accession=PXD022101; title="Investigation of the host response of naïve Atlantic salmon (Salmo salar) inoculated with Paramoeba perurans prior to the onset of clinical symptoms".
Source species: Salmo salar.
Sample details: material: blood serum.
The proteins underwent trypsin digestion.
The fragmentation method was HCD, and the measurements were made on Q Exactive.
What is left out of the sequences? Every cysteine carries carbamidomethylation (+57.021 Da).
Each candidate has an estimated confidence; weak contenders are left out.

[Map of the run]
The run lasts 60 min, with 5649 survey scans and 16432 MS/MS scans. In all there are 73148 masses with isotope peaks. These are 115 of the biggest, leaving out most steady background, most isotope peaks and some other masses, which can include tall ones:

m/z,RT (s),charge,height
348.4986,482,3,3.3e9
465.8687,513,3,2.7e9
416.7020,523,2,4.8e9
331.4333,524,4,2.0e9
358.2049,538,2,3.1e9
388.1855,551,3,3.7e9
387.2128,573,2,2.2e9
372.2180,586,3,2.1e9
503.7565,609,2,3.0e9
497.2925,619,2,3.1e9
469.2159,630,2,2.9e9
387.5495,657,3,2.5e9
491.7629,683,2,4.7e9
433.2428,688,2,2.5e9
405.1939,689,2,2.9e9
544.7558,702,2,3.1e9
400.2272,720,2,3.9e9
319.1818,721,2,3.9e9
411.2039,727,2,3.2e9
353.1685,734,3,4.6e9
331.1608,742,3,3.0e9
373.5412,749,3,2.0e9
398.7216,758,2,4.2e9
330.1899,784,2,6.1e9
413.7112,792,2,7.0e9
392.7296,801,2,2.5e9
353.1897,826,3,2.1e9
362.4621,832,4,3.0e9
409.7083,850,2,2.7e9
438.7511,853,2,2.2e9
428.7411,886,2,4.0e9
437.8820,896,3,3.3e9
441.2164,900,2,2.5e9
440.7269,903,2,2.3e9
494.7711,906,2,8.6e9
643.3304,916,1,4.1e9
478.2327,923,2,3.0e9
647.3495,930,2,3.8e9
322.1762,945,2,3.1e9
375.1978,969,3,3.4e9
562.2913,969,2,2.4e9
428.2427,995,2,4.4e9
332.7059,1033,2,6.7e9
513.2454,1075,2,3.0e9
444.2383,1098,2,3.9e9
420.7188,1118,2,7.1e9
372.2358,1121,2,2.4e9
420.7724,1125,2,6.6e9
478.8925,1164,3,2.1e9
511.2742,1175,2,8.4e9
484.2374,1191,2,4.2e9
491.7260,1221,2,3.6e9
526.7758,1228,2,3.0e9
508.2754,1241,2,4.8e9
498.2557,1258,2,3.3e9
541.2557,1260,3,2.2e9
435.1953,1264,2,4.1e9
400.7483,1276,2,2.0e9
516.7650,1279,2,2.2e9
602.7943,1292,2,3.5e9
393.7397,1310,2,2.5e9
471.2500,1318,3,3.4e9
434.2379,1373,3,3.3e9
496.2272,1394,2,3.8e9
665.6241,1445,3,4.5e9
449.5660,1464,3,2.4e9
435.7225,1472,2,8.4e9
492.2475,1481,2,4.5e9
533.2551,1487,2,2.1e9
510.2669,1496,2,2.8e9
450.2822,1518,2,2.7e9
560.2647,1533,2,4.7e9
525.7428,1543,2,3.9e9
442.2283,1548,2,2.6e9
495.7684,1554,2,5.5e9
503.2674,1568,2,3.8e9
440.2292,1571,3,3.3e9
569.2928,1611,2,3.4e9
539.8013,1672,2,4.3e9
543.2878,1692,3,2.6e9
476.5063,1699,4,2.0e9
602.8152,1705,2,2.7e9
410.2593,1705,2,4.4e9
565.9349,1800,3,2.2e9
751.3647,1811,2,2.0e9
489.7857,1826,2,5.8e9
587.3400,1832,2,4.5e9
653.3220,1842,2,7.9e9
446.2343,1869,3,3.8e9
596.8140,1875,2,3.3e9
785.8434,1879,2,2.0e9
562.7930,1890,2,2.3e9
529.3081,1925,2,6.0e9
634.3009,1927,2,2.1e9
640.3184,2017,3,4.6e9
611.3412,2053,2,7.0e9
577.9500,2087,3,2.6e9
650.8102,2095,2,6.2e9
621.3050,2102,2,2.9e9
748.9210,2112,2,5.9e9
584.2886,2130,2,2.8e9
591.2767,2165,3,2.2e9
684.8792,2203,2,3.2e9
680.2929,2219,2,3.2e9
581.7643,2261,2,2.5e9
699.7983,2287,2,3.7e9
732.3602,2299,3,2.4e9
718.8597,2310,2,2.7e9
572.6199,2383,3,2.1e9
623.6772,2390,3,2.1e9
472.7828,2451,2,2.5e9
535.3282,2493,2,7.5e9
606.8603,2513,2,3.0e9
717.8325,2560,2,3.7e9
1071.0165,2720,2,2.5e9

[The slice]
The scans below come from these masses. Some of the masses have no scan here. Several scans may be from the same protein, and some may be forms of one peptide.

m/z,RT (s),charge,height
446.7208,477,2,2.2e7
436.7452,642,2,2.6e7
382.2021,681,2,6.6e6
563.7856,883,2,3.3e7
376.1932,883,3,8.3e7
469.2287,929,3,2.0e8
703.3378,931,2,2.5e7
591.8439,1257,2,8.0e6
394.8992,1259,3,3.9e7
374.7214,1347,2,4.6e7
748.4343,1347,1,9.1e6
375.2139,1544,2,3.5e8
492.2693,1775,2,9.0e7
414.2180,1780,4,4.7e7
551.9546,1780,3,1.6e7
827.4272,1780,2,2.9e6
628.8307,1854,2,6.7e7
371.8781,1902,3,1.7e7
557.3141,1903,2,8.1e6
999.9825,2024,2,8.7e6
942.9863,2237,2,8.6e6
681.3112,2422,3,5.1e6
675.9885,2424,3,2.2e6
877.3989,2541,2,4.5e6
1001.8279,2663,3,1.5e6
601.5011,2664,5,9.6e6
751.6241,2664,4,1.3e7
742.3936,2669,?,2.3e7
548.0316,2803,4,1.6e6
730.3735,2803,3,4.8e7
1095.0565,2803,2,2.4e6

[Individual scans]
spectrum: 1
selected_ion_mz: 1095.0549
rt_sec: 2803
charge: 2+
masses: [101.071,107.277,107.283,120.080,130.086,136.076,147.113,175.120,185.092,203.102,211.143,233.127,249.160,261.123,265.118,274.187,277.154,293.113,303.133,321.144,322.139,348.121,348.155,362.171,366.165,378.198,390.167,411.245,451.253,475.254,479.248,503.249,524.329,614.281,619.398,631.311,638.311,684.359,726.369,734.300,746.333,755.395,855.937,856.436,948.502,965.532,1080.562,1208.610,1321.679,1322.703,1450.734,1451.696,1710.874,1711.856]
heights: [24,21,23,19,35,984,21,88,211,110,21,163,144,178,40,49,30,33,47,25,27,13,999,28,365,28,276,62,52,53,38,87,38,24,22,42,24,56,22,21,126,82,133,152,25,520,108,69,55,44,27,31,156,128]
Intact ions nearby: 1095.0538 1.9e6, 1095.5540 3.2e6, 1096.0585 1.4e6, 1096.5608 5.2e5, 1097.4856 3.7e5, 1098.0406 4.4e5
Peak assignments:
mz,ion
101.071,Imm-Q
136.076,Imm-Y
175.120,y1
185.092,b2-H2O
203.102,b2
211.143,internal IP
233.127,internal PY-CO
249.160,internal YI-CO
261.123,internal PY
265.118,internal TY
274.187,y2
277.154,internal YI
293.113,internal YE
348.155,b3-H2O
366.165,b3
378.198,internal TYI
390.167,internal PYE
411.245,y3
451.253,a4
475.254,internal TYIP
479.248,b4
503.249,internal IPYE
524.329,y4
631.311,internal PYELQ
684.359,y5
746.333,internal PYELQD
755.395,y6
855.937,y14 2+
856.436,y14 2+ isotope
948.502,y8-NH3
965.532,y8
1080.562,y9
1208.610,y10
1450.734,y12
1710.874,y14
Candidate peptides:
  TTYIPYELQDPIACLHVR (0.99)
Protein: Alpha-2-macroglobulin (LOC106612537, A0ABM3FAY5)

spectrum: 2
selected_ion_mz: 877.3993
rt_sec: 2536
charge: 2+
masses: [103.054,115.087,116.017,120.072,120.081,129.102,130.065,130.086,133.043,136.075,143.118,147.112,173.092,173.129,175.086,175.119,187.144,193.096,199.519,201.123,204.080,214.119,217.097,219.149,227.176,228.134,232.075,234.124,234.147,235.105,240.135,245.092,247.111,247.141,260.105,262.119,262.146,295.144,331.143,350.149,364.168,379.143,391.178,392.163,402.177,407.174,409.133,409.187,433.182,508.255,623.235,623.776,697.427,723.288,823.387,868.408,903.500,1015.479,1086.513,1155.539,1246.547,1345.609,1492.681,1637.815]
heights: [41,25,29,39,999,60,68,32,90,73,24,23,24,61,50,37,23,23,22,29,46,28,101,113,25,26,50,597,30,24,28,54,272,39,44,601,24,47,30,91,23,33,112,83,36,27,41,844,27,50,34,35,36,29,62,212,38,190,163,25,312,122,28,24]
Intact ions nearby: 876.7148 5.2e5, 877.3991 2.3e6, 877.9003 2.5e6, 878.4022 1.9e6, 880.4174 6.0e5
Peak assignments: none made
Candidate peptides: none found

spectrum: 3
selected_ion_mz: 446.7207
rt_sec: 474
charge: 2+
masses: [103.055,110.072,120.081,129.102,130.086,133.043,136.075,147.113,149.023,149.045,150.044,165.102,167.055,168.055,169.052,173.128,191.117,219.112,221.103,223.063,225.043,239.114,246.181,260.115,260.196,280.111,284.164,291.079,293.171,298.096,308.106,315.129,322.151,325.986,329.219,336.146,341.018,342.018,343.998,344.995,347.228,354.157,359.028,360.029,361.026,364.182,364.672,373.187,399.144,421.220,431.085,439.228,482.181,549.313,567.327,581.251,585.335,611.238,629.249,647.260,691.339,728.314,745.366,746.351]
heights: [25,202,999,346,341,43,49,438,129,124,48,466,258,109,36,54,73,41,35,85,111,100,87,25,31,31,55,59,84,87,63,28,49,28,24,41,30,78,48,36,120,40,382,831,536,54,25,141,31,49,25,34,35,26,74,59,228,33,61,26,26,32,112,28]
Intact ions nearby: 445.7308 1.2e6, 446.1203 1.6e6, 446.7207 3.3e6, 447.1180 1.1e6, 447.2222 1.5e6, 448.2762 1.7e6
Peak assignments:
mz,ion
110.072,Imm-H
120.081,Imm-F
129.102,y1-H2O
130.086,y1-NH3
133.043,Imm-C(cam)
147.113,y1
221.103,internal HT-H2O
239.114,internal HT
246.181,y2
280.111,a2
284.164,y5-H2O 2+
293.171,y5 2+
298.096,internal CH
308.106,b2
315.129,b5-H2O 2+
329.219,y3-H2O
347.228,y3
364.182,y6-H2O 2+
364.672,y6-NH3 2+
373.187,y6 2+
399.144,internal CHT
439.228,internal HTTV
567.327,y5-H2O
585.335,y5
629.249,b5-H2O
647.260,b5
728.314,b6-H2O
745.366,y6
Candidate peptides:
  FCHTTVK (0.99)
Protein: Inter-alpha-trypsin inhibitor heavy chain H2 (LOC106576198, A0A1S3N022)

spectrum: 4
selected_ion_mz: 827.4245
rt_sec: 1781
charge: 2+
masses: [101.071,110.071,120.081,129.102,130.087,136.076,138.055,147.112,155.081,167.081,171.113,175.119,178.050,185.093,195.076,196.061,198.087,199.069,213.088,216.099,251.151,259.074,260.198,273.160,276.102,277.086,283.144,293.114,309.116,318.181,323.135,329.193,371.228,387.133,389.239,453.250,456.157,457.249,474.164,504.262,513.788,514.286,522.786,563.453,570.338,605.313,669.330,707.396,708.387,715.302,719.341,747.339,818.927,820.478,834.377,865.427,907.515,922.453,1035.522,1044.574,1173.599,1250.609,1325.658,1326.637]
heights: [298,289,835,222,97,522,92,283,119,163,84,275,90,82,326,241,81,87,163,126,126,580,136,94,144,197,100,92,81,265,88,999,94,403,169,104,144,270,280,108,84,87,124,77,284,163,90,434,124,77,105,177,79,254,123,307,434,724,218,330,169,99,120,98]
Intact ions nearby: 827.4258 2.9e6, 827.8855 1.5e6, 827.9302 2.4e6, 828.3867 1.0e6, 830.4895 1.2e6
Peak assignments:
mz,ion
101.071,Imm-Q
110.071,Imm-H
120.081,Imm-F
136.076,Imm-Y
155.081,internal PG
171.113,b2
175.119,y1
251.151,internal LH
293.114,internal YE
318.181,b3
329.193,y3
457.249,y4
513.788,y9-H2O 2+
514.286,y9-H2O 2+ isotope
522.786,y9 2+
570.338,y5
707.396,y6
747.339,b6
818.927,prec-NH3 2+
820.478,y7
834.377,b7
907.515,y8
1044.574,y9
1173.599,y10
1325.658,b11
Candidate peptides:
  LGFYEHSLHLQPGR (0.99)
Protein: Inter-alpha-trypsin inhibitor heavy chain H2 (LOC106576198, A0A1S3N022)

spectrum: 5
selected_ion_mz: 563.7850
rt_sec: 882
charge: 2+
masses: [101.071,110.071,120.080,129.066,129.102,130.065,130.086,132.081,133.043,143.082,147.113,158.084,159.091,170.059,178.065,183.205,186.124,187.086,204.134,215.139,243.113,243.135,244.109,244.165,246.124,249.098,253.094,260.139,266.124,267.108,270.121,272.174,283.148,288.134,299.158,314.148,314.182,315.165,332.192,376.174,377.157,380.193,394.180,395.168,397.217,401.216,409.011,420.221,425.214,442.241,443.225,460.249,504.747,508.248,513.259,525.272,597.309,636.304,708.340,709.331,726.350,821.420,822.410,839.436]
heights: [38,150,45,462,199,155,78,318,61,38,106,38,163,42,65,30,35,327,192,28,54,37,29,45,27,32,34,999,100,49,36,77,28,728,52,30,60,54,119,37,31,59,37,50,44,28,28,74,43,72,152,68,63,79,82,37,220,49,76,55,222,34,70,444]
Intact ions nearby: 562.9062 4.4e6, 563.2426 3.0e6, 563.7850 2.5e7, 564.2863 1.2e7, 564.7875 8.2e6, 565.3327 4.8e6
Peak assignments:
mz,ion
101.071,Imm-Q
110.071,Imm-H
129.102,y1-H2O
130.086,y1-NH3
147.113,y1
159.091,Imm-W
186.124,y2-H2O
204.134,y2
215.139,internal LE-CO
243.135,internal LE
249.098,internal EH-H2O
260.139,a2
266.124,internal HQ
267.108,internal EH
270.121,b2-H2O
288.134,b2
299.158,y5 2+
314.182,y3-H2O
315.165,y3-NH3
332.192,y3
377.157,internal EHQ-H2O
380.193,internal LEH
394.180,internal HQQ
395.168,internal EHQ
401.216,b3
420.221,y7 2+
442.241,y4-H2O
443.225,y4-NH3
460.249,y4
504.747,y8-NH3 2+
508.248,internal LEHQ
513.259,y8 2+
597.309,y5
708.340,y6-H2O
709.331,y6-NH3
726.350,y6
821.420,y7-H2O
822.410,y7-NH3
839.436,y7
Candidate peptides:
  TWLEHQQGK (0.99)
Protein: Alpha-2-macroglobulin (LOC106612537, A0ABM3FAY5)

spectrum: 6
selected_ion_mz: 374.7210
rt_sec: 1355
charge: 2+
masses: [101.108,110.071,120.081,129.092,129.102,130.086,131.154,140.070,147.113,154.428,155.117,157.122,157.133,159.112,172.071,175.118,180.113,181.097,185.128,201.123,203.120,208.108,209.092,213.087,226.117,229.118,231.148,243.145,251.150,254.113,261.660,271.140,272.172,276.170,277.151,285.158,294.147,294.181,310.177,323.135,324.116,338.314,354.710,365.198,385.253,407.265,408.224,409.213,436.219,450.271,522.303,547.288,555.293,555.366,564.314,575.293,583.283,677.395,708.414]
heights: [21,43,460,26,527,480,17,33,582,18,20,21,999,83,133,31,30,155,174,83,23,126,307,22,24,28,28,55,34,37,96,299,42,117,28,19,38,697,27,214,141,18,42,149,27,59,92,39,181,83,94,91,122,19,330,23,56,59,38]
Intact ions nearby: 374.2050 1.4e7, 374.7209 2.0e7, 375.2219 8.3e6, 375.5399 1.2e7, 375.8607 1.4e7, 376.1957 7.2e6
Peak assignments:
mz,ion
101.108,Imm-K
120.081,Imm-F
129.102,y1-H2O
130.086,y1-NH3
147.113,y1
157.133,a2
172.071,internal NG
185.128,b2
271.140,internal NGV
276.170,y2-H2O
285.158,internal LNG
294.181,y2
450.271,y4
547.288,y5-NH3
564.314,y5
677.395,y6
Candidate peptides:
  ALNGVFK (0.98)
Protein: Lumican (lum, A0A1S3N0Y4)

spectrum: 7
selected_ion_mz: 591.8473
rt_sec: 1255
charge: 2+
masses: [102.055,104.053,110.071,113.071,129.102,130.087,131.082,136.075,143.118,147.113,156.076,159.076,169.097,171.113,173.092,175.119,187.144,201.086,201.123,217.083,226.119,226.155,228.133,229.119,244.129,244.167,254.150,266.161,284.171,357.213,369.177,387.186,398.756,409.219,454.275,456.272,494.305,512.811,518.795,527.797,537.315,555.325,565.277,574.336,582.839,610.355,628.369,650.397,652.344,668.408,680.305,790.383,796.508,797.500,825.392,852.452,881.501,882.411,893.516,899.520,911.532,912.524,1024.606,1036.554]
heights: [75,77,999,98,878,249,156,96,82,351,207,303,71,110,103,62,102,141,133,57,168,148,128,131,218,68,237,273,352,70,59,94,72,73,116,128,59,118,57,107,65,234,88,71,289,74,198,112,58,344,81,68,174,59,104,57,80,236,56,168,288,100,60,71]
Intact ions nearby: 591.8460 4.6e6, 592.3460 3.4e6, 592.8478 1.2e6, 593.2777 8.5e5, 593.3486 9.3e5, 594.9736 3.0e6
Peak assignments:
mz,ion
110.071,Imm-H
129.102,y1-H2O
130.087,y1-NH3
131.082,a2
143.118,internal GL-CO
147.113,y1
159.076,b2
171.113,internal GL
201.123,internal ID-CO
229.119,internal ID
244.129,internal DK
244.167,a3
254.150,b3-H2O
266.161,y2-H2O
284.171,y2
357.213,internal IDK
369.177,b4-H2O
387.186,b4
398.756,y7 2+
409.219,internal TGLH
454.275,y4
456.272,y8 2+
512.811,y9 2+
518.795,b10 2+
537.315,y5-H2O
555.325,y5
582.839,prec-H2O 2+
610.355,b6-H2O
628.369,b6
650.397,y6-H2O
668.408,y6
796.508,y7
881.501,b9-H2O
893.516,y8-H2O
899.520,b9
911.532,y8
1024.606,y9
Candidate peptides:
  GTIDKLTGLHK (0.99)
Protein: Lumican (lum, A0A1S3N0Y4)

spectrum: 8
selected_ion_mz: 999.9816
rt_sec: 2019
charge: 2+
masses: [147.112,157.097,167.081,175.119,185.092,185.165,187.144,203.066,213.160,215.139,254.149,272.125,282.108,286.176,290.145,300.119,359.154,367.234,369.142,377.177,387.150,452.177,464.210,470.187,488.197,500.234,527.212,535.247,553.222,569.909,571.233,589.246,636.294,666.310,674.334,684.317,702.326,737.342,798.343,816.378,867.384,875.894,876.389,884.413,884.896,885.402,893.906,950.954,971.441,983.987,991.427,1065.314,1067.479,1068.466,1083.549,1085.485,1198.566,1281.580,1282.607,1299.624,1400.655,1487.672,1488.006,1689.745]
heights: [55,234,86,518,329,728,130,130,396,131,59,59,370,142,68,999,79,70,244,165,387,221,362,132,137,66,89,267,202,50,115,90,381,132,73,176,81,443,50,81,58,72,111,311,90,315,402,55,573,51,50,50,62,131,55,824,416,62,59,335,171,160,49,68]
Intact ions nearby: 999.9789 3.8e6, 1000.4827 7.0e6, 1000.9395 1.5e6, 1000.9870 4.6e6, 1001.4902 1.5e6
Peak assignments:
mz,ion
157.097,internal PS-CO
167.081,internal PS-H2O
175.119,y1
185.092,internal PS
185.165,a2
187.144,internal TL-CO
203.066,internal SD
213.160,b2
215.139,internal TL
282.108,internal PSD-H2O
290.145,y2
300.119,internal PSD
377.177,y3
387.150,internal PSDS
464.210,y4
488.197,internal PSDST
535.247,y5
589.246,internal PSDSTT
636.294,y6
737.342,y7
867.384,y8-NH3
884.413,y8
884.896,y17-H2O 2+
885.402,y17-NH3 2+
893.906,y17 2+
971.441,y9
1067.479,y10-H2O
1068.466,y10-NH3
1085.485,y10
1198.566,y11
1299.624,y12
1400.655,y13
1689.745,y16
Candidate peptides:
  VLPSDSTTLNSFTTASSDR (0.99)
Protein: a variant or close relative of Inter-alpha-trypsin inhibitor heavy chain H2 (LOC106576198, A0A1S3N022)

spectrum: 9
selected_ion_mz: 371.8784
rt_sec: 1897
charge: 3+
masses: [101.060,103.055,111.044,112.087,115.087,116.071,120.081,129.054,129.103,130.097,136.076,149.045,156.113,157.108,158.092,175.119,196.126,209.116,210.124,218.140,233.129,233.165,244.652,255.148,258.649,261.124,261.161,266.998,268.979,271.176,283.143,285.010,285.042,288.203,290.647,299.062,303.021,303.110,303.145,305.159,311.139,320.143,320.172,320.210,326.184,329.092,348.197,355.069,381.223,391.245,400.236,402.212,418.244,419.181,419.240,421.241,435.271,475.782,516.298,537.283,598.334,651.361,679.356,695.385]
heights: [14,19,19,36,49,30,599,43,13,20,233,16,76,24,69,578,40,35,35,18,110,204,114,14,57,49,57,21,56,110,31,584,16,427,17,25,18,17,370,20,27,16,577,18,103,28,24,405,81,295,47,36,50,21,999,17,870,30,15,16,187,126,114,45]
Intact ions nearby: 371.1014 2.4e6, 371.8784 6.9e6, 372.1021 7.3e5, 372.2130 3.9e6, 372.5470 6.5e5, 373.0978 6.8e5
Peak assignments:
mz,ion
112.087,Imm-R-NH3
120.081,Imm-F
136.076,Imm-Y
157.108,y1-H2O
158.092,y1-NH3
175.119,y1
210.124,b3 2+
218.140,y3 2+
233.129,internal PY-CO
233.165,internal FI-CO
258.649,b4 2+
261.124,internal PY
261.161,internal FI
271.176,y2-NH3
283.143,internal YF-CO
288.203,y2
303.145,b2-NH3
311.139,internal YF
320.172,b2
348.197,y5 2+
391.245,a3
402.212,b3-NH3
418.244,y3-NH3
419.240,b3
435.271,y3
475.782,y7 2+
516.298,b4
598.334,y4
651.361,a5
679.356,b5
695.385,y5
Candidate peptides:
  YRVPYFIR (0.99)
Protein: Alpha-2-macroglobulin (LOC106612537, A0ABM3FAY5)

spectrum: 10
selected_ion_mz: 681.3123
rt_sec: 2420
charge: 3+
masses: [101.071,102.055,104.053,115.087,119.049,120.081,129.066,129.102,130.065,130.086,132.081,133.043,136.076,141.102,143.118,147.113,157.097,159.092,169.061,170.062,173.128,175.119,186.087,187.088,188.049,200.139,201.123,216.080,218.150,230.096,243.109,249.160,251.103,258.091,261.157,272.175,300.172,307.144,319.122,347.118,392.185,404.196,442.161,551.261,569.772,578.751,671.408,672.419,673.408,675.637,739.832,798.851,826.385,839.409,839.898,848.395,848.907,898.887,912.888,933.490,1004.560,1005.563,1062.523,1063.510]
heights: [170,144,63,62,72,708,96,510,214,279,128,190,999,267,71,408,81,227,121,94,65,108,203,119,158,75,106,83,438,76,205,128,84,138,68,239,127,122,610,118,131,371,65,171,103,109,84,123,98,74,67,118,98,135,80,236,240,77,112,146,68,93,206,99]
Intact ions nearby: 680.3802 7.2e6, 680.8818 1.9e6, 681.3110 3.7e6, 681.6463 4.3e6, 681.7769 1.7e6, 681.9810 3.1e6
Peak assignments: none made
Candidate peptides: no confident match

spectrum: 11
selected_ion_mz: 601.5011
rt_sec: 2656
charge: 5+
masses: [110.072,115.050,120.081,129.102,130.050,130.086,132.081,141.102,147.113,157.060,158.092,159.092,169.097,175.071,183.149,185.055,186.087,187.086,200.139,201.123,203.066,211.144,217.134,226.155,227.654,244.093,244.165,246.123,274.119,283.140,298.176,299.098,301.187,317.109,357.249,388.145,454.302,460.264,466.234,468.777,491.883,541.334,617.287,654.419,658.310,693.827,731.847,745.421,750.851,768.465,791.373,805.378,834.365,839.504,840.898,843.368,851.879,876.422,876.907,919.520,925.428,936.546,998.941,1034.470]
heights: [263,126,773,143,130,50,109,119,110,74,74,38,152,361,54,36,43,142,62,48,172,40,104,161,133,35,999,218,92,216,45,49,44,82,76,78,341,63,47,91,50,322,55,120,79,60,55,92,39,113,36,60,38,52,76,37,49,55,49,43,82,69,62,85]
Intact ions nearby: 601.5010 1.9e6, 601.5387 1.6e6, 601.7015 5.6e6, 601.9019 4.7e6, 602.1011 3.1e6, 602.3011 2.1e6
Peak assignments:
mz,ion
110.072,Imm-H
120.081,Imm-F
129.102,y1-H2O
130.086,y1-NH3
141.102,internal AP-CO
147.113,y1
158.092,internal NA-CO
169.097,internal AP
175.071,a2
183.149,internal PL-CO
185.055,b2-H2O
186.087,internal NA
201.123,internal LS
203.066,b2
211.144,internal PL
226.155,y2-H2O
227.654,y4 2+
244.165,y2
283.140,internal PAN
298.176,internal LSP
299.098,b3-H2O
317.109,b3
357.249,y3
388.145,b4
454.302,y4
460.264,y9-NH3 2+
468.777,y9 2+
541.334,y5
617.287,b17 3+
654.419,y6
768.465,y7
839.504,y8
843.368,b16-NH3 2+
851.879,b16 2+
919.520,y9-NH3
925.428,b17 2+
936.546,y9
998.941,b18 2+
1034.470,b19 2+
Candidate peptides:
  DSNAGELHVSDGHFVHFFAPANLSPLPK (0.99)
Protein: Inter-alpha-trypsin inhibitor heavy chain H2 (LOC106576198, A0A1S3N022)

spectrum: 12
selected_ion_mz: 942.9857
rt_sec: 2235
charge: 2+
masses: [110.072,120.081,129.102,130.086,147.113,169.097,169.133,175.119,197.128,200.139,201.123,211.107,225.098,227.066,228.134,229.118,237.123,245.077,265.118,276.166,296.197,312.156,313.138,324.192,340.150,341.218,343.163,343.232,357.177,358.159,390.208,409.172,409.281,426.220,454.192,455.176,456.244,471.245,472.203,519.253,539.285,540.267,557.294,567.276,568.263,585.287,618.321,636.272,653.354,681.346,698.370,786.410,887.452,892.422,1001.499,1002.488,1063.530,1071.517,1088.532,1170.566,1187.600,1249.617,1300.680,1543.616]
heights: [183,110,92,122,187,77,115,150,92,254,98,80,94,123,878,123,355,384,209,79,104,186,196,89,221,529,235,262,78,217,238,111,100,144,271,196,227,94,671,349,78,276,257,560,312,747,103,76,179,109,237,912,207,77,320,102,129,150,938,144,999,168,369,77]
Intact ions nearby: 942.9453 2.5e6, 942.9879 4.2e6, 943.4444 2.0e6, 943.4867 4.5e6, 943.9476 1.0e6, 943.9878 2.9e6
Peak assignments:
mz,ion
169.097,internal PA
175.119,y1
200.139,internal IN-CO
201.123,internal DI-CO
227.066,b2-H2O
228.134,internal IN
229.118,internal DI
245.077,b2
276.166,y2
340.150,b3-H2O
341.218,internal INL
343.163,internal DIN
358.159,b3
390.208,y3
454.192,b4-H2O
455.176,b4-NH3
456.244,internal DINL
472.203,b4
519.253,y4
557.294,a5
567.276,b5-H2O
568.263,b5-NH3
585.287,b5
618.321,y5
681.346,b6-NH3
698.370,b6
786.410,y7
887.452,y8
1001.499,y9
1088.532,y10
1170.566,y11-NH3
1187.600,y11
1300.680,y12
Candidate peptides:
  EDINLIVSNTPAVENTR (0.99)
Protein: Alpha-2-macroglobulin (LOC106612537, A0ABM3FAY5)

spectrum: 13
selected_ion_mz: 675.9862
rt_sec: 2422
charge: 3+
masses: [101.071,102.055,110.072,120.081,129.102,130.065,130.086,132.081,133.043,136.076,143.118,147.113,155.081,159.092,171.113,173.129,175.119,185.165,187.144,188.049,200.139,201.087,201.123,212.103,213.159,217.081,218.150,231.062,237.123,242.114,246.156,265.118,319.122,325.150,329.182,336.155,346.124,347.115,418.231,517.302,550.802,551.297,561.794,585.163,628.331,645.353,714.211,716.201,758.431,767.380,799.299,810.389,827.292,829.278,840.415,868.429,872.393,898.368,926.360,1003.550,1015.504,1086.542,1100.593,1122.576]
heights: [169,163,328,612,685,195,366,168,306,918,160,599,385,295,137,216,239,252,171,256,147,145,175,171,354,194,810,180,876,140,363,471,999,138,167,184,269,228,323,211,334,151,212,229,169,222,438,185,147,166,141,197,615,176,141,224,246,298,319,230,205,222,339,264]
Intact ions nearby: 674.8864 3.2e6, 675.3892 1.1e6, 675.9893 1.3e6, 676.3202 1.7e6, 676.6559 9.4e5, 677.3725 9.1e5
Peak assignments:
mz,ion
101.071,Imm-Q
102.055,Imm-E
129.102,y1-H2O
130.086,y1-NH3
133.043,a1
143.118,internal VA-CO
147.113,y1
155.081,internal PG
159.092,Imm-W
171.113,internal VA
185.165,internal LV-CO
200.139,y2-H2O
201.087,internal AE
201.123,y2-NH3
213.159,internal LV
218.150,y2
242.114,internal PGS
319.122,a2
329.182,y3-H2O
347.115,b2
418.231,y4
517.302,y5
550.802,y11 2+
585.163,b4
628.331,y6-NH3
645.353,y6
714.211,b5
758.431,y7
799.299,a6
827.292,b6
840.415,y16 2+
898.368,a7
926.360,b7
1003.550,y10
1100.593,y11
Candidate peptides:
  CWSEELVPGSTIQVAEAK plus a sodium ion in place of a proton (+21.982 Da), site not determined (0.90)
Protein: Inter-alpha-trypsin inhibitor heavy chain H2 (LOC106576198, A0A1S3N022)

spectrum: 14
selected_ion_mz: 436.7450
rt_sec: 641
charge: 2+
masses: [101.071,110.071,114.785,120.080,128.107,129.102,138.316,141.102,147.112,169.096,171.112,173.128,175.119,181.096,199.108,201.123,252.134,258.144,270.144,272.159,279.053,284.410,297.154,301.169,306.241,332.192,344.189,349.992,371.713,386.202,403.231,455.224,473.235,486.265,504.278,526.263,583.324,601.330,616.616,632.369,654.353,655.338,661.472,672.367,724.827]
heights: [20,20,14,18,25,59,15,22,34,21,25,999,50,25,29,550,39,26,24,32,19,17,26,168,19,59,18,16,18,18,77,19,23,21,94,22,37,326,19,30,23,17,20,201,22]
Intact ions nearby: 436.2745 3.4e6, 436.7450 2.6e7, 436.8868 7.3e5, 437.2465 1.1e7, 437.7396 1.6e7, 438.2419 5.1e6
Peak assignments:
mz,ion
101.071,Imm-Q
129.102,y1-H2O
141.102,internal AP-CO
147.112,y1
169.096,internal AP
171.112,internal PT-CO
173.128,a2
181.096,internal PT-H2O
199.108,internal PT
201.123,b2
252.134,internal APT-H2O
258.144,y2-NH3
270.144,internal APT
272.159,b3
301.169,y6 2+
332.192,y3
386.202,y4-NH3
403.231,y4
455.224,internal PTAGQ
486.265,y5-H2O
504.278,y5
583.324,y6-H2O
601.330,y6
654.353,y7-H2O
655.338,y7-NH3
672.367,y7
Candidate peptides:
  SLAPTAGQK (0.99)
Protein: a variant or close relative of Inter-alpha-trypsin inhibitor heavy chain H2 (LOC106576198, A0A1S3N022)

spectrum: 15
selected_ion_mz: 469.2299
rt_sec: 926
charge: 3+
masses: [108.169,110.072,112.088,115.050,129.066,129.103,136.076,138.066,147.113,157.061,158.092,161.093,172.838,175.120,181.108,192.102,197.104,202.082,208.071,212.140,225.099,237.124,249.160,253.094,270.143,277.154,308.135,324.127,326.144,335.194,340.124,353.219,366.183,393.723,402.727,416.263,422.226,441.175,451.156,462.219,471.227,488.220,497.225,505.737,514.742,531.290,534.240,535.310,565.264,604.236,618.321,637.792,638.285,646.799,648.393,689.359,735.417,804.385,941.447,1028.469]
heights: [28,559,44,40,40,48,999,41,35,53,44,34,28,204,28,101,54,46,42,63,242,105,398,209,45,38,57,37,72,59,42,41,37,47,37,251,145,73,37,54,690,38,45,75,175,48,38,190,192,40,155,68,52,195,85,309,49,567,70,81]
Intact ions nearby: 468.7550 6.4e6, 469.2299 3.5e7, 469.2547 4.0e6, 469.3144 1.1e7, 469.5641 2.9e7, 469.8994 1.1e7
Peak assignments:
mz,ion
110.072,Imm-H
112.088,Imm-R-NH3
136.076,Imm-Y
158.092,y1-NH3
175.120,y1
197.104,internal SH-CO
225.099,internal SH
249.160,a2
253.094,internal HD
277.154,b2
308.135,internal TSH-H2O
326.144,internal TSH
340.124,internal SHD
416.263,y3
441.175,internal TSHD
462.219,y8-H2O 2+
471.227,y8 2+
505.737,y9-H2O 2+
514.742,y9 2+
531.290,y4
565.264,y10 2+
618.321,y5
637.792,y11-H2O 2+
638.285,y11-NH3 2+
646.799,y11 2+
689.359,y6
804.385,y7
941.447,y8
1028.469,y9
Candidate peptides:
  IYTSHDASDQIR (0.99)
Protein: Inter-alpha-trypsin inhibitor heavy chain H2 (LOC106576198, A0A1S3N022)

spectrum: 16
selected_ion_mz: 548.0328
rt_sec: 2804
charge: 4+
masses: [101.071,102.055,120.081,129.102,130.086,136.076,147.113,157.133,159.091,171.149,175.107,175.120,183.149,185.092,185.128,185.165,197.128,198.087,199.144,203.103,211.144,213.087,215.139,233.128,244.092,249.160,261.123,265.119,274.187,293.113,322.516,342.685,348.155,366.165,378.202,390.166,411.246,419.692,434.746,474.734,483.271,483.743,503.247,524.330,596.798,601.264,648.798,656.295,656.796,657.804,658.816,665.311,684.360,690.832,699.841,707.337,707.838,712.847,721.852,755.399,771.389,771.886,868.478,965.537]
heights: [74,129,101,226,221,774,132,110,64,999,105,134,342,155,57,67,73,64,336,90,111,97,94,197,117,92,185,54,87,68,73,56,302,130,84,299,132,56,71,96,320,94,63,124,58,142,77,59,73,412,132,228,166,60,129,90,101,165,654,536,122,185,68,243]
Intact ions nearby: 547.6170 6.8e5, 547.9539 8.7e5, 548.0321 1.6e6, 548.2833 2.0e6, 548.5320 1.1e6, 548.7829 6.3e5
Same neutral mass as scan 1, at another charge and at about the same time. Shared peaks include scan 1's b3, y1, y2, y3, y4, y5, y6 and y8.
Peak assignments:
mz,ion
101.071,Imm-Q
102.055,Imm-E
136.076,Imm-Y
175.107,a2
175.120,y1
185.092,b2-H2O
203.103,b2
274.187,y2
322.516,y8 3+
342.685,y5 2+
348.155,b3-H2O
366.165,b3
378.202,y6 2+
390.166,internal PYE
411.246,y3
434.746,y7 2+
483.271,y8 2+
503.247,internal IPYE
524.330,y4
684.360,y5
755.399,y6
868.478,y7
965.537,y8
Candidate peptides:
  TTYIPYELQDPIACLHVR (0.99)
Protein: Alpha-2-macroglobulin (LOC106612537, A0ABM3FAY5)

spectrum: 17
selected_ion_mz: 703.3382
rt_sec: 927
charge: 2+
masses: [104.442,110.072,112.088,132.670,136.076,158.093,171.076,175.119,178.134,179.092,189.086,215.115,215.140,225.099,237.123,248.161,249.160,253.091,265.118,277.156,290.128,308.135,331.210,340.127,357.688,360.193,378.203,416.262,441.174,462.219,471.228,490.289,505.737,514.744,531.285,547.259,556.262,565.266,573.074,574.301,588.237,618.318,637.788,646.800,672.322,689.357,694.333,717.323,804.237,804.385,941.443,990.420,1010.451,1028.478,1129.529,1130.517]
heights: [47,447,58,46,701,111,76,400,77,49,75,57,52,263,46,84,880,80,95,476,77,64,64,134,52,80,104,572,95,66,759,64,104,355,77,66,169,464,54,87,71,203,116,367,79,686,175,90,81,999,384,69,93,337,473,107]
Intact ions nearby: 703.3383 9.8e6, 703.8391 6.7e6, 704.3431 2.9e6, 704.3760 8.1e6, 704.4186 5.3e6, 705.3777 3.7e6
Same neutral mass as scan 15, in a different charge state and at about the same time. Recurring here: scan 15's y6, y7, y8, y8 2+, y9, y9 2+, y10 2+ and y11 2+.
Peak assignments:
mz,ion
110.072,Imm-H
112.088,Imm-R-NH3
136.076,Imm-Y
158.093,y1-NH3
171.076,internal TS-H2O
175.119,y1
189.086,internal TS
225.099,internal SH
237.123,internal YT-CO
249.160,a2
253.091,internal HD
265.118,internal YT
277.156,b2
340.127,internal SHD
360.193,b3-H2O
378.203,b3
416.262,y3
441.174,internal TSHD
462.219,y8-H2O 2+
471.228,y8 2+
505.737,y9-H2O 2+
514.744,y9 2+
531.285,y4
556.262,y10-H2O 2+
565.266,y10 2+
618.318,y5
637.788,y11-H2O 2+
646.800,y11 2+
689.357,y6
694.333,prec-H2O 2+
717.323,b6
804.385,y7
941.443,y8
990.420,b9
1028.478,y9
1129.529,y10
Candidate peptides:
  IYTSHDASDQIR (0.99)
Protein: Inter-alpha-trypsin inhibitor heavy chain H2 (LOC106576198, A0A1S3N022)

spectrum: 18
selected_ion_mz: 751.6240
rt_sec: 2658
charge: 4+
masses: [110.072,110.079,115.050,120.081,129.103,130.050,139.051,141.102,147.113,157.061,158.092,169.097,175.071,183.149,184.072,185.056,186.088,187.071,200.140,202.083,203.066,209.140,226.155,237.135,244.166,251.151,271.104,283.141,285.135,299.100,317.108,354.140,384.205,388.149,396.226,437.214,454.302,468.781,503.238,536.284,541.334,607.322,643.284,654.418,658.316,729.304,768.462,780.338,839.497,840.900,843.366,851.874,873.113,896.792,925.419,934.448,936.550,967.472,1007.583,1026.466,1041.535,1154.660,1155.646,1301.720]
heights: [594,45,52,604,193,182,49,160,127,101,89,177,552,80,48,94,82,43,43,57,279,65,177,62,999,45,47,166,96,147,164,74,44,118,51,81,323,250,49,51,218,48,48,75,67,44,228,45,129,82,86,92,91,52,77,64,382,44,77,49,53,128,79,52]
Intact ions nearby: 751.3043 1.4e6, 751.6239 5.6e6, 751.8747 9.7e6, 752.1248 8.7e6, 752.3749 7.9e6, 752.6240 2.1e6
Same neutral mass as scan 11, in a different charge state and at about the same time. The peaks in common include scan 11's y2, y4, y5, y6, y7, y8, y9 and y9 2+.
Peak assignments:
mz,ion
110.072,Imm-H
120.081,Imm-F
129.103,y1-H2O
141.102,internal AP-CO
147.113,y1
158.092,internal NA-CO
169.097,internal AP
175.071,a2
184.072,internal SN-H2O
185.056,b2-H2O
186.088,internal NA
187.071,internal GE
202.083,internal SN
203.066,b2
209.140,internal HV-CO
226.155,y2-H2O
237.135,internal HV
244.166,y2
251.151,internal LH
283.141,internal PAN
285.135,internal HF
299.100,b3-H2O
317.108,b3
384.205,internal HFV
388.149,b4
396.226,internal PANL
437.214,internal GELH
454.302,y4
468.781,y9 2+
503.238,internal HFFA
541.334,y5
654.418,y6
768.462,y7
839.497,y8
843.366,b16-NH3 2+
851.874,b16 2+
925.419,b17 2+
936.550,y9
1007.583,y10
1154.660,y11
1301.720,y12
Candidate peptides:
  DSNAGELHVSDGHFVHFFAPANLSPLPK (0.99)
Protein: Inter-alpha-trypsin inhibitor heavy chain H2 (LOC106576198, A0A1S3N022)

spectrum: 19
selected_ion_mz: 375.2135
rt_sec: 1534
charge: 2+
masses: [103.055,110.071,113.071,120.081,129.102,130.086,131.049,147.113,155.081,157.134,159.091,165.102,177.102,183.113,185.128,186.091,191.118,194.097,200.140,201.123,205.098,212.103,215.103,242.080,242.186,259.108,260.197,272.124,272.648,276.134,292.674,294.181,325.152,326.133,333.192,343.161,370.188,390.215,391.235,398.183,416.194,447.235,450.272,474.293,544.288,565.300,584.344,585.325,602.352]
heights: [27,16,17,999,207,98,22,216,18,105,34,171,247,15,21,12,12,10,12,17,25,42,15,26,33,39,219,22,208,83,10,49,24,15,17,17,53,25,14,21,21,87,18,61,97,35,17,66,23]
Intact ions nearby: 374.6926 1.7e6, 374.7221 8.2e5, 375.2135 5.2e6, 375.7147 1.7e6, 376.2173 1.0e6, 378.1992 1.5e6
Against scan 6, this peptide measures about 0.99 Da heavier. Recurring here: scan 6's b2, y1, y2 and y4. Moved by the same mass: scan 6's y5 to 565.300.
Peak assignments:
mz,ion
120.081,Imm-F
129.102,y1-H2O
130.086,y1-NH3
147.113,y1
157.134,a2
185.128,b2
272.124,internal N(deam)GV
294.181,y2
450.272,y4
565.300,y5
Candidate peptides:
  ALN(deam)GVFK (0.55)
  something unlisted (0.45)
Protein: Lumican (lum, A0A1S3N0Y4), if the peptide is right

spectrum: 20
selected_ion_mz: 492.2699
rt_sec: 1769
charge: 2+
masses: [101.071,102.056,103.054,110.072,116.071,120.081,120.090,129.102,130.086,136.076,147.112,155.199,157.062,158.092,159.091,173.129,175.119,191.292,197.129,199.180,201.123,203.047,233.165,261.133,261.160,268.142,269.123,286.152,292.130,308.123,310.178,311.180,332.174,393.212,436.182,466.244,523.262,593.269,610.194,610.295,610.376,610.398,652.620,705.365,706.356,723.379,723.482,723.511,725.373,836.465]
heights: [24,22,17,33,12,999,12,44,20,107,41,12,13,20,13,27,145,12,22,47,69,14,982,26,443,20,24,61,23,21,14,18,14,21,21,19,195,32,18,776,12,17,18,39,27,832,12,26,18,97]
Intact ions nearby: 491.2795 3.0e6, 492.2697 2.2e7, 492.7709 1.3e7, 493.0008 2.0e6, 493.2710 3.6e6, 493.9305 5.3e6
Peak assignments:
mz,ion
101.071,Imm-Q
120.081,Imm-F
136.076,Imm-Y
158.092,y1-NH3
173.129,internal IS-CO
175.119,y1
201.123,internal IS
233.165,a2
261.160,b2
286.152,y2-NH3
292.130,internal YQ
308.123,internal SGY
436.182,internal SGYQ
466.244,y3
523.262,y4
593.269,y5-NH3
610.295,y5
705.365,y6-H2O
706.356,y6-NH3
723.379,y6
836.465,y7
Candidate peptides:
  FLISGYQR (0.99)
Protein: Alpha-2-macroglobulin (LOC106612537, A0ABM3FAY5)

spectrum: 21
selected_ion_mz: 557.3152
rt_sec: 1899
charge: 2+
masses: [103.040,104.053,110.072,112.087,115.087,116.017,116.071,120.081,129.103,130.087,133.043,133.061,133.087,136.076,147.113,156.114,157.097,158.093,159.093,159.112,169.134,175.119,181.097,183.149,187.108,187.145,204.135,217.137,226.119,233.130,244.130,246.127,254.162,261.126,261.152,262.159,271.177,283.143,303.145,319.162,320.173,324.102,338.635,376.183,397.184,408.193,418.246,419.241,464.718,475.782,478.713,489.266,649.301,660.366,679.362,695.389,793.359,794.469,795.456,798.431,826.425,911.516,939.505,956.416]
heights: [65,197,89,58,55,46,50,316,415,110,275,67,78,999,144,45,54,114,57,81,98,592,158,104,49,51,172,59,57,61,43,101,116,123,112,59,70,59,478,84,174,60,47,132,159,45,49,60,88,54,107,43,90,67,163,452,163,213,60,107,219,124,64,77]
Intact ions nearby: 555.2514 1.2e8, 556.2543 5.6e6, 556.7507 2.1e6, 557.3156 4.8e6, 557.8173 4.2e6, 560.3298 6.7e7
The same neutral mass as scan 9, in a different charge state and at about the same time. Shared peaks include scan 9's b2, b3, b5, y1, y5 and y7 2+.
Peak assignments:
mz,ion
112.087,Imm-R-NH3
120.081,Imm-F
136.076,Imm-Y
158.093,y1-NH3
175.119,y1
233.130,internal PY-CO
261.126,internal PY
271.177,y2-NH3
303.145,b2-NH3
320.173,b2
408.193,internal PYF
418.246,y3-NH3
419.241,b3
475.782,y7 2+
679.362,b5
695.389,y5
798.431,a6
826.425,b6
911.516,a7
939.505,b7
Candidate peptides:
  YRVPYFIR (0.99)
Protein: Alpha-2-macroglobulin (LOC106612537, A0ABM3FAY5)

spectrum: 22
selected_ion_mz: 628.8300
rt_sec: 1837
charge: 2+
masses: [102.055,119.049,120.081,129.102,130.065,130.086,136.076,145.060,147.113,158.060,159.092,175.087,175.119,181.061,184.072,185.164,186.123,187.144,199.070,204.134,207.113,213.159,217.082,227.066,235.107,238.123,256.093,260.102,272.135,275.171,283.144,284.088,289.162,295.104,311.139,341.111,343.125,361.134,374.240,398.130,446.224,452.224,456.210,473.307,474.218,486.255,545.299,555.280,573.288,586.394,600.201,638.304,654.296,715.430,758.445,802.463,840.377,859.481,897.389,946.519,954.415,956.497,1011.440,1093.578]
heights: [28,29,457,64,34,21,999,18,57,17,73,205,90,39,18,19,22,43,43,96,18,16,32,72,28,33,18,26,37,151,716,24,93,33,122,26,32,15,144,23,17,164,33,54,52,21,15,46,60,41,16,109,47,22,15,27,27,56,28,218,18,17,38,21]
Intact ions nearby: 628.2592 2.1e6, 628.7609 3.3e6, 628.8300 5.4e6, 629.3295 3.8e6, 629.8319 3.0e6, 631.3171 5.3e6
Peak assignments:
mz,ion
102.055,Imm-E
120.081,Imm-F
129.102,y1-H2O
130.086,y1-NH3
136.076,Imm-Y
145.060,internal SG
147.113,y1
185.164,internal LV-CO
186.123,y2-H2O
199.070,internal SE-H2O
204.134,y2
207.113,internal FS-CO
213.159,internal LV
217.082,internal SE
235.107,internal FS
275.171,y3
283.144,a2
311.139,b2
361.134,internal SGSE
374.240,y4
473.307,y5
586.394,y6
715.430,y7
802.463,y8
859.481,y9
946.519,y10
1093.578,y11
Candidate peptides:
  YFSGSELVVAGK (0.99)
Protein: Inter-alpha-trypsin inhibitor heavy chain H2 (LOC106576198, A0A1S3N022)

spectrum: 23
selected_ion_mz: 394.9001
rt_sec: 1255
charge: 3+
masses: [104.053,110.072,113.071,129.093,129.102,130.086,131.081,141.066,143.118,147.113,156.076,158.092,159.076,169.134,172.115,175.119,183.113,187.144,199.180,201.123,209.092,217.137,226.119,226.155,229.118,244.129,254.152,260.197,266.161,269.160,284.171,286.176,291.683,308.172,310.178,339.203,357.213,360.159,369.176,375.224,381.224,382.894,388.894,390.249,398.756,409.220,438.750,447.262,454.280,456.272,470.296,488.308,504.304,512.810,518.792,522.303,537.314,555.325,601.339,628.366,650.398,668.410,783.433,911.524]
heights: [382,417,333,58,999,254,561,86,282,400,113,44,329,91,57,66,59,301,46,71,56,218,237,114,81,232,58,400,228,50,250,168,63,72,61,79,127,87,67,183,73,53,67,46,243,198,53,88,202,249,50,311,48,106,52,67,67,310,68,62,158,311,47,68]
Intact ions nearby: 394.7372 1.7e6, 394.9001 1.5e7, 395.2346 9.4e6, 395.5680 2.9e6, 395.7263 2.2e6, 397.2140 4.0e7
Same neutral mass as scan 7, at another charge and at about the same time. Shared peaks include that scan's y2, y4, y5, y6, y7 2+, y8, y8 2+ and y9 2+.
Peak assignments:
mz,ion
110.072,Imm-H
129.102,y1-H2O
130.086,y1-NH3
131.081,a2
141.066,b2-H2O
147.113,y1
159.076,b2
201.123,internal ID-CO
229.118,internal ID
244.129,internal DK
254.152,b3-H2O
266.161,y2-H2O
269.160,y5-H2O 2+
284.171,y2
308.172,internal GLH
357.213,internal IDK
369.176,b4-H2O
388.894,prec-H2O 3+
398.756,y7 2+
409.220,internal TGLH
447.262,y8-H2O 2+
454.280,y4
456.272,y8 2+
470.296,internal IDKL
512.810,y9 2+
518.792,b10 2+
537.314,y5-H2O
555.325,y5
628.366,b6
650.398,y6-H2O
668.410,y6
911.524,y8
Candidate peptides:
  GTIDKLTGLHK (0.99)
Protein: Lumican (lum, A0A1S3N0Y4)

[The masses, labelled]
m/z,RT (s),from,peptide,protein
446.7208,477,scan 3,FCHTTVK,Inter-alpha-trypsin inhibitor heavy chain H2 (A0A1S3N022)
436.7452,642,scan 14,SLAPTAGQK,a variant or close relative of Inter-alpha-trypsin inhibitor heavy chain H2 (A0A1S3N022)
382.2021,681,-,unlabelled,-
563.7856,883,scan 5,TWLEHQQGK,Alpha-2-macroglobulin (A0ABM3FAY5)
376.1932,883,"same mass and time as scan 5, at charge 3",TWLEHQQGK,Alpha-2-macroglobulin (A0ABM3FAY5)
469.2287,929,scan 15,IYTSHDASDQIR,Inter-alpha-trypsin inhibitor heavy chain H2 (A0A1S3N022)
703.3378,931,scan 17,IYTSHDASDQIR,Inter-alpha-trypsin inhibitor heavy chain H2 (A0A1S3N022)
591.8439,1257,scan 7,GTIDKLTGLHK,lum
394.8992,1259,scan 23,GTIDKLTGLHK,lum
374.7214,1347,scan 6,ALNGVFK,lum
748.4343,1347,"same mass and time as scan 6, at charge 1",ALNGVFK,lum
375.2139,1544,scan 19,ALN(deam)GVFK (uncertain),"lum, if the peptide is right"
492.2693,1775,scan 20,FLISGYQR,Alpha-2-macroglobulin (A0ABM3FAY5)
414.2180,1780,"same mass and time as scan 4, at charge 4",LGFYEHSLHLQPGR,Inter-alpha-trypsin inhibitor heavy chain H2 (A0A1S3N022)
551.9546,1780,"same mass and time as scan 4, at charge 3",LGFYEHSLHLQPGR,Inter-alpha-trypsin inhibitor heavy chain H2 (A0A1S3N022)
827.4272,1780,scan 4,LGFYEHSLHLQPGR,Inter-alpha-trypsin inhibitor heavy chain H2 (A0A1S3N022)
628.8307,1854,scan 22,YFSGSELVVAGK,Inter-alpha-trypsin inhibitor heavy chain H2 (A0A1S3N022)
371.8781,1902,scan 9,YRVPYFIR,Alpha-2-macroglobulin (A0ABM3FAY5)
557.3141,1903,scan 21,YRVPYFIR,Alpha-2-macroglobulin (A0ABM3FAY5)
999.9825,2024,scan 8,VLPSDSTTLNSFTTASSDR,a variant or close relative of Inter-alpha-trypsin inhibitor heavy chain H2 (A0A1S3N022)
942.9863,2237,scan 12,EDINLIVSNTPAVENTR,Alpha-2-macroglobulin (A0ABM3FAY5)
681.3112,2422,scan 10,unlabelled,-
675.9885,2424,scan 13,"CWSEELVPGSTIQVAEAK plus a sodium ion in place of a proton (+21.982 Da), site not determined",Inter-alpha-trypsin inhibitor heavy chain H2 (A0A1S3N022)
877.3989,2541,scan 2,unlabelled,-
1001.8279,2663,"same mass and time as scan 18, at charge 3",DSNAGELHVSDGHFVHFFAPANLSPLPK,Inter-alpha-trypsin inhibitor heavy chain H2 (A0A1S3N022)
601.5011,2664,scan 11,DSNAGELHVSDGHFVHFFAPANLSPLPK,Inter-alpha-trypsin inhibitor heavy chain H2 (A0A1S3N022)
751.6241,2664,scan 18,DSNAGELHVSDGHFVHFFAPANLSPLPK,Inter-alpha-trypsin inhibitor heavy chain H2 (A0A1S3N022)
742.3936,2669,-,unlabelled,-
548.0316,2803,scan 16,TTYIPYELQDPIACLHVR,Alpha-2-macroglobulin (A0ABM3FAY5)
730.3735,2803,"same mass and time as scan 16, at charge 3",TTYIPYELQDPIACLHVR,Alpha-2-macroglobulin (A0ABM3FAY5)
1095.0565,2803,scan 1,TTYIPYELQDPIACLHVR,Alpha-2-macroglobulin (A0ABM3FAY5)

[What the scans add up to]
- Scans 1, 5, 9, 12, 16, 20 and 21: 5 peptides of Alpha-2-macroglobulin (LOC106612537, A0ABM3FAY5). These scans cover residues 429-453, 643-660, 1032-1039 and 1089-1097 of its 1472 residues.
- Scans 3, 4, 8, 11, 13, 14, 15, 17, 18 and 22: 8 peptides of Inter-alpha-trypsin inhibitor heavy chain H2 (LOC106576198, A0A1S3N022) or of its close relatives.
- Scans 6, 7 and 23: 2 peptides of Lumican (lum, A0A1S3N0Y4). These scans cover residues 130-140 and 197-203 of its 360 residues. Scan 19 may belong here too.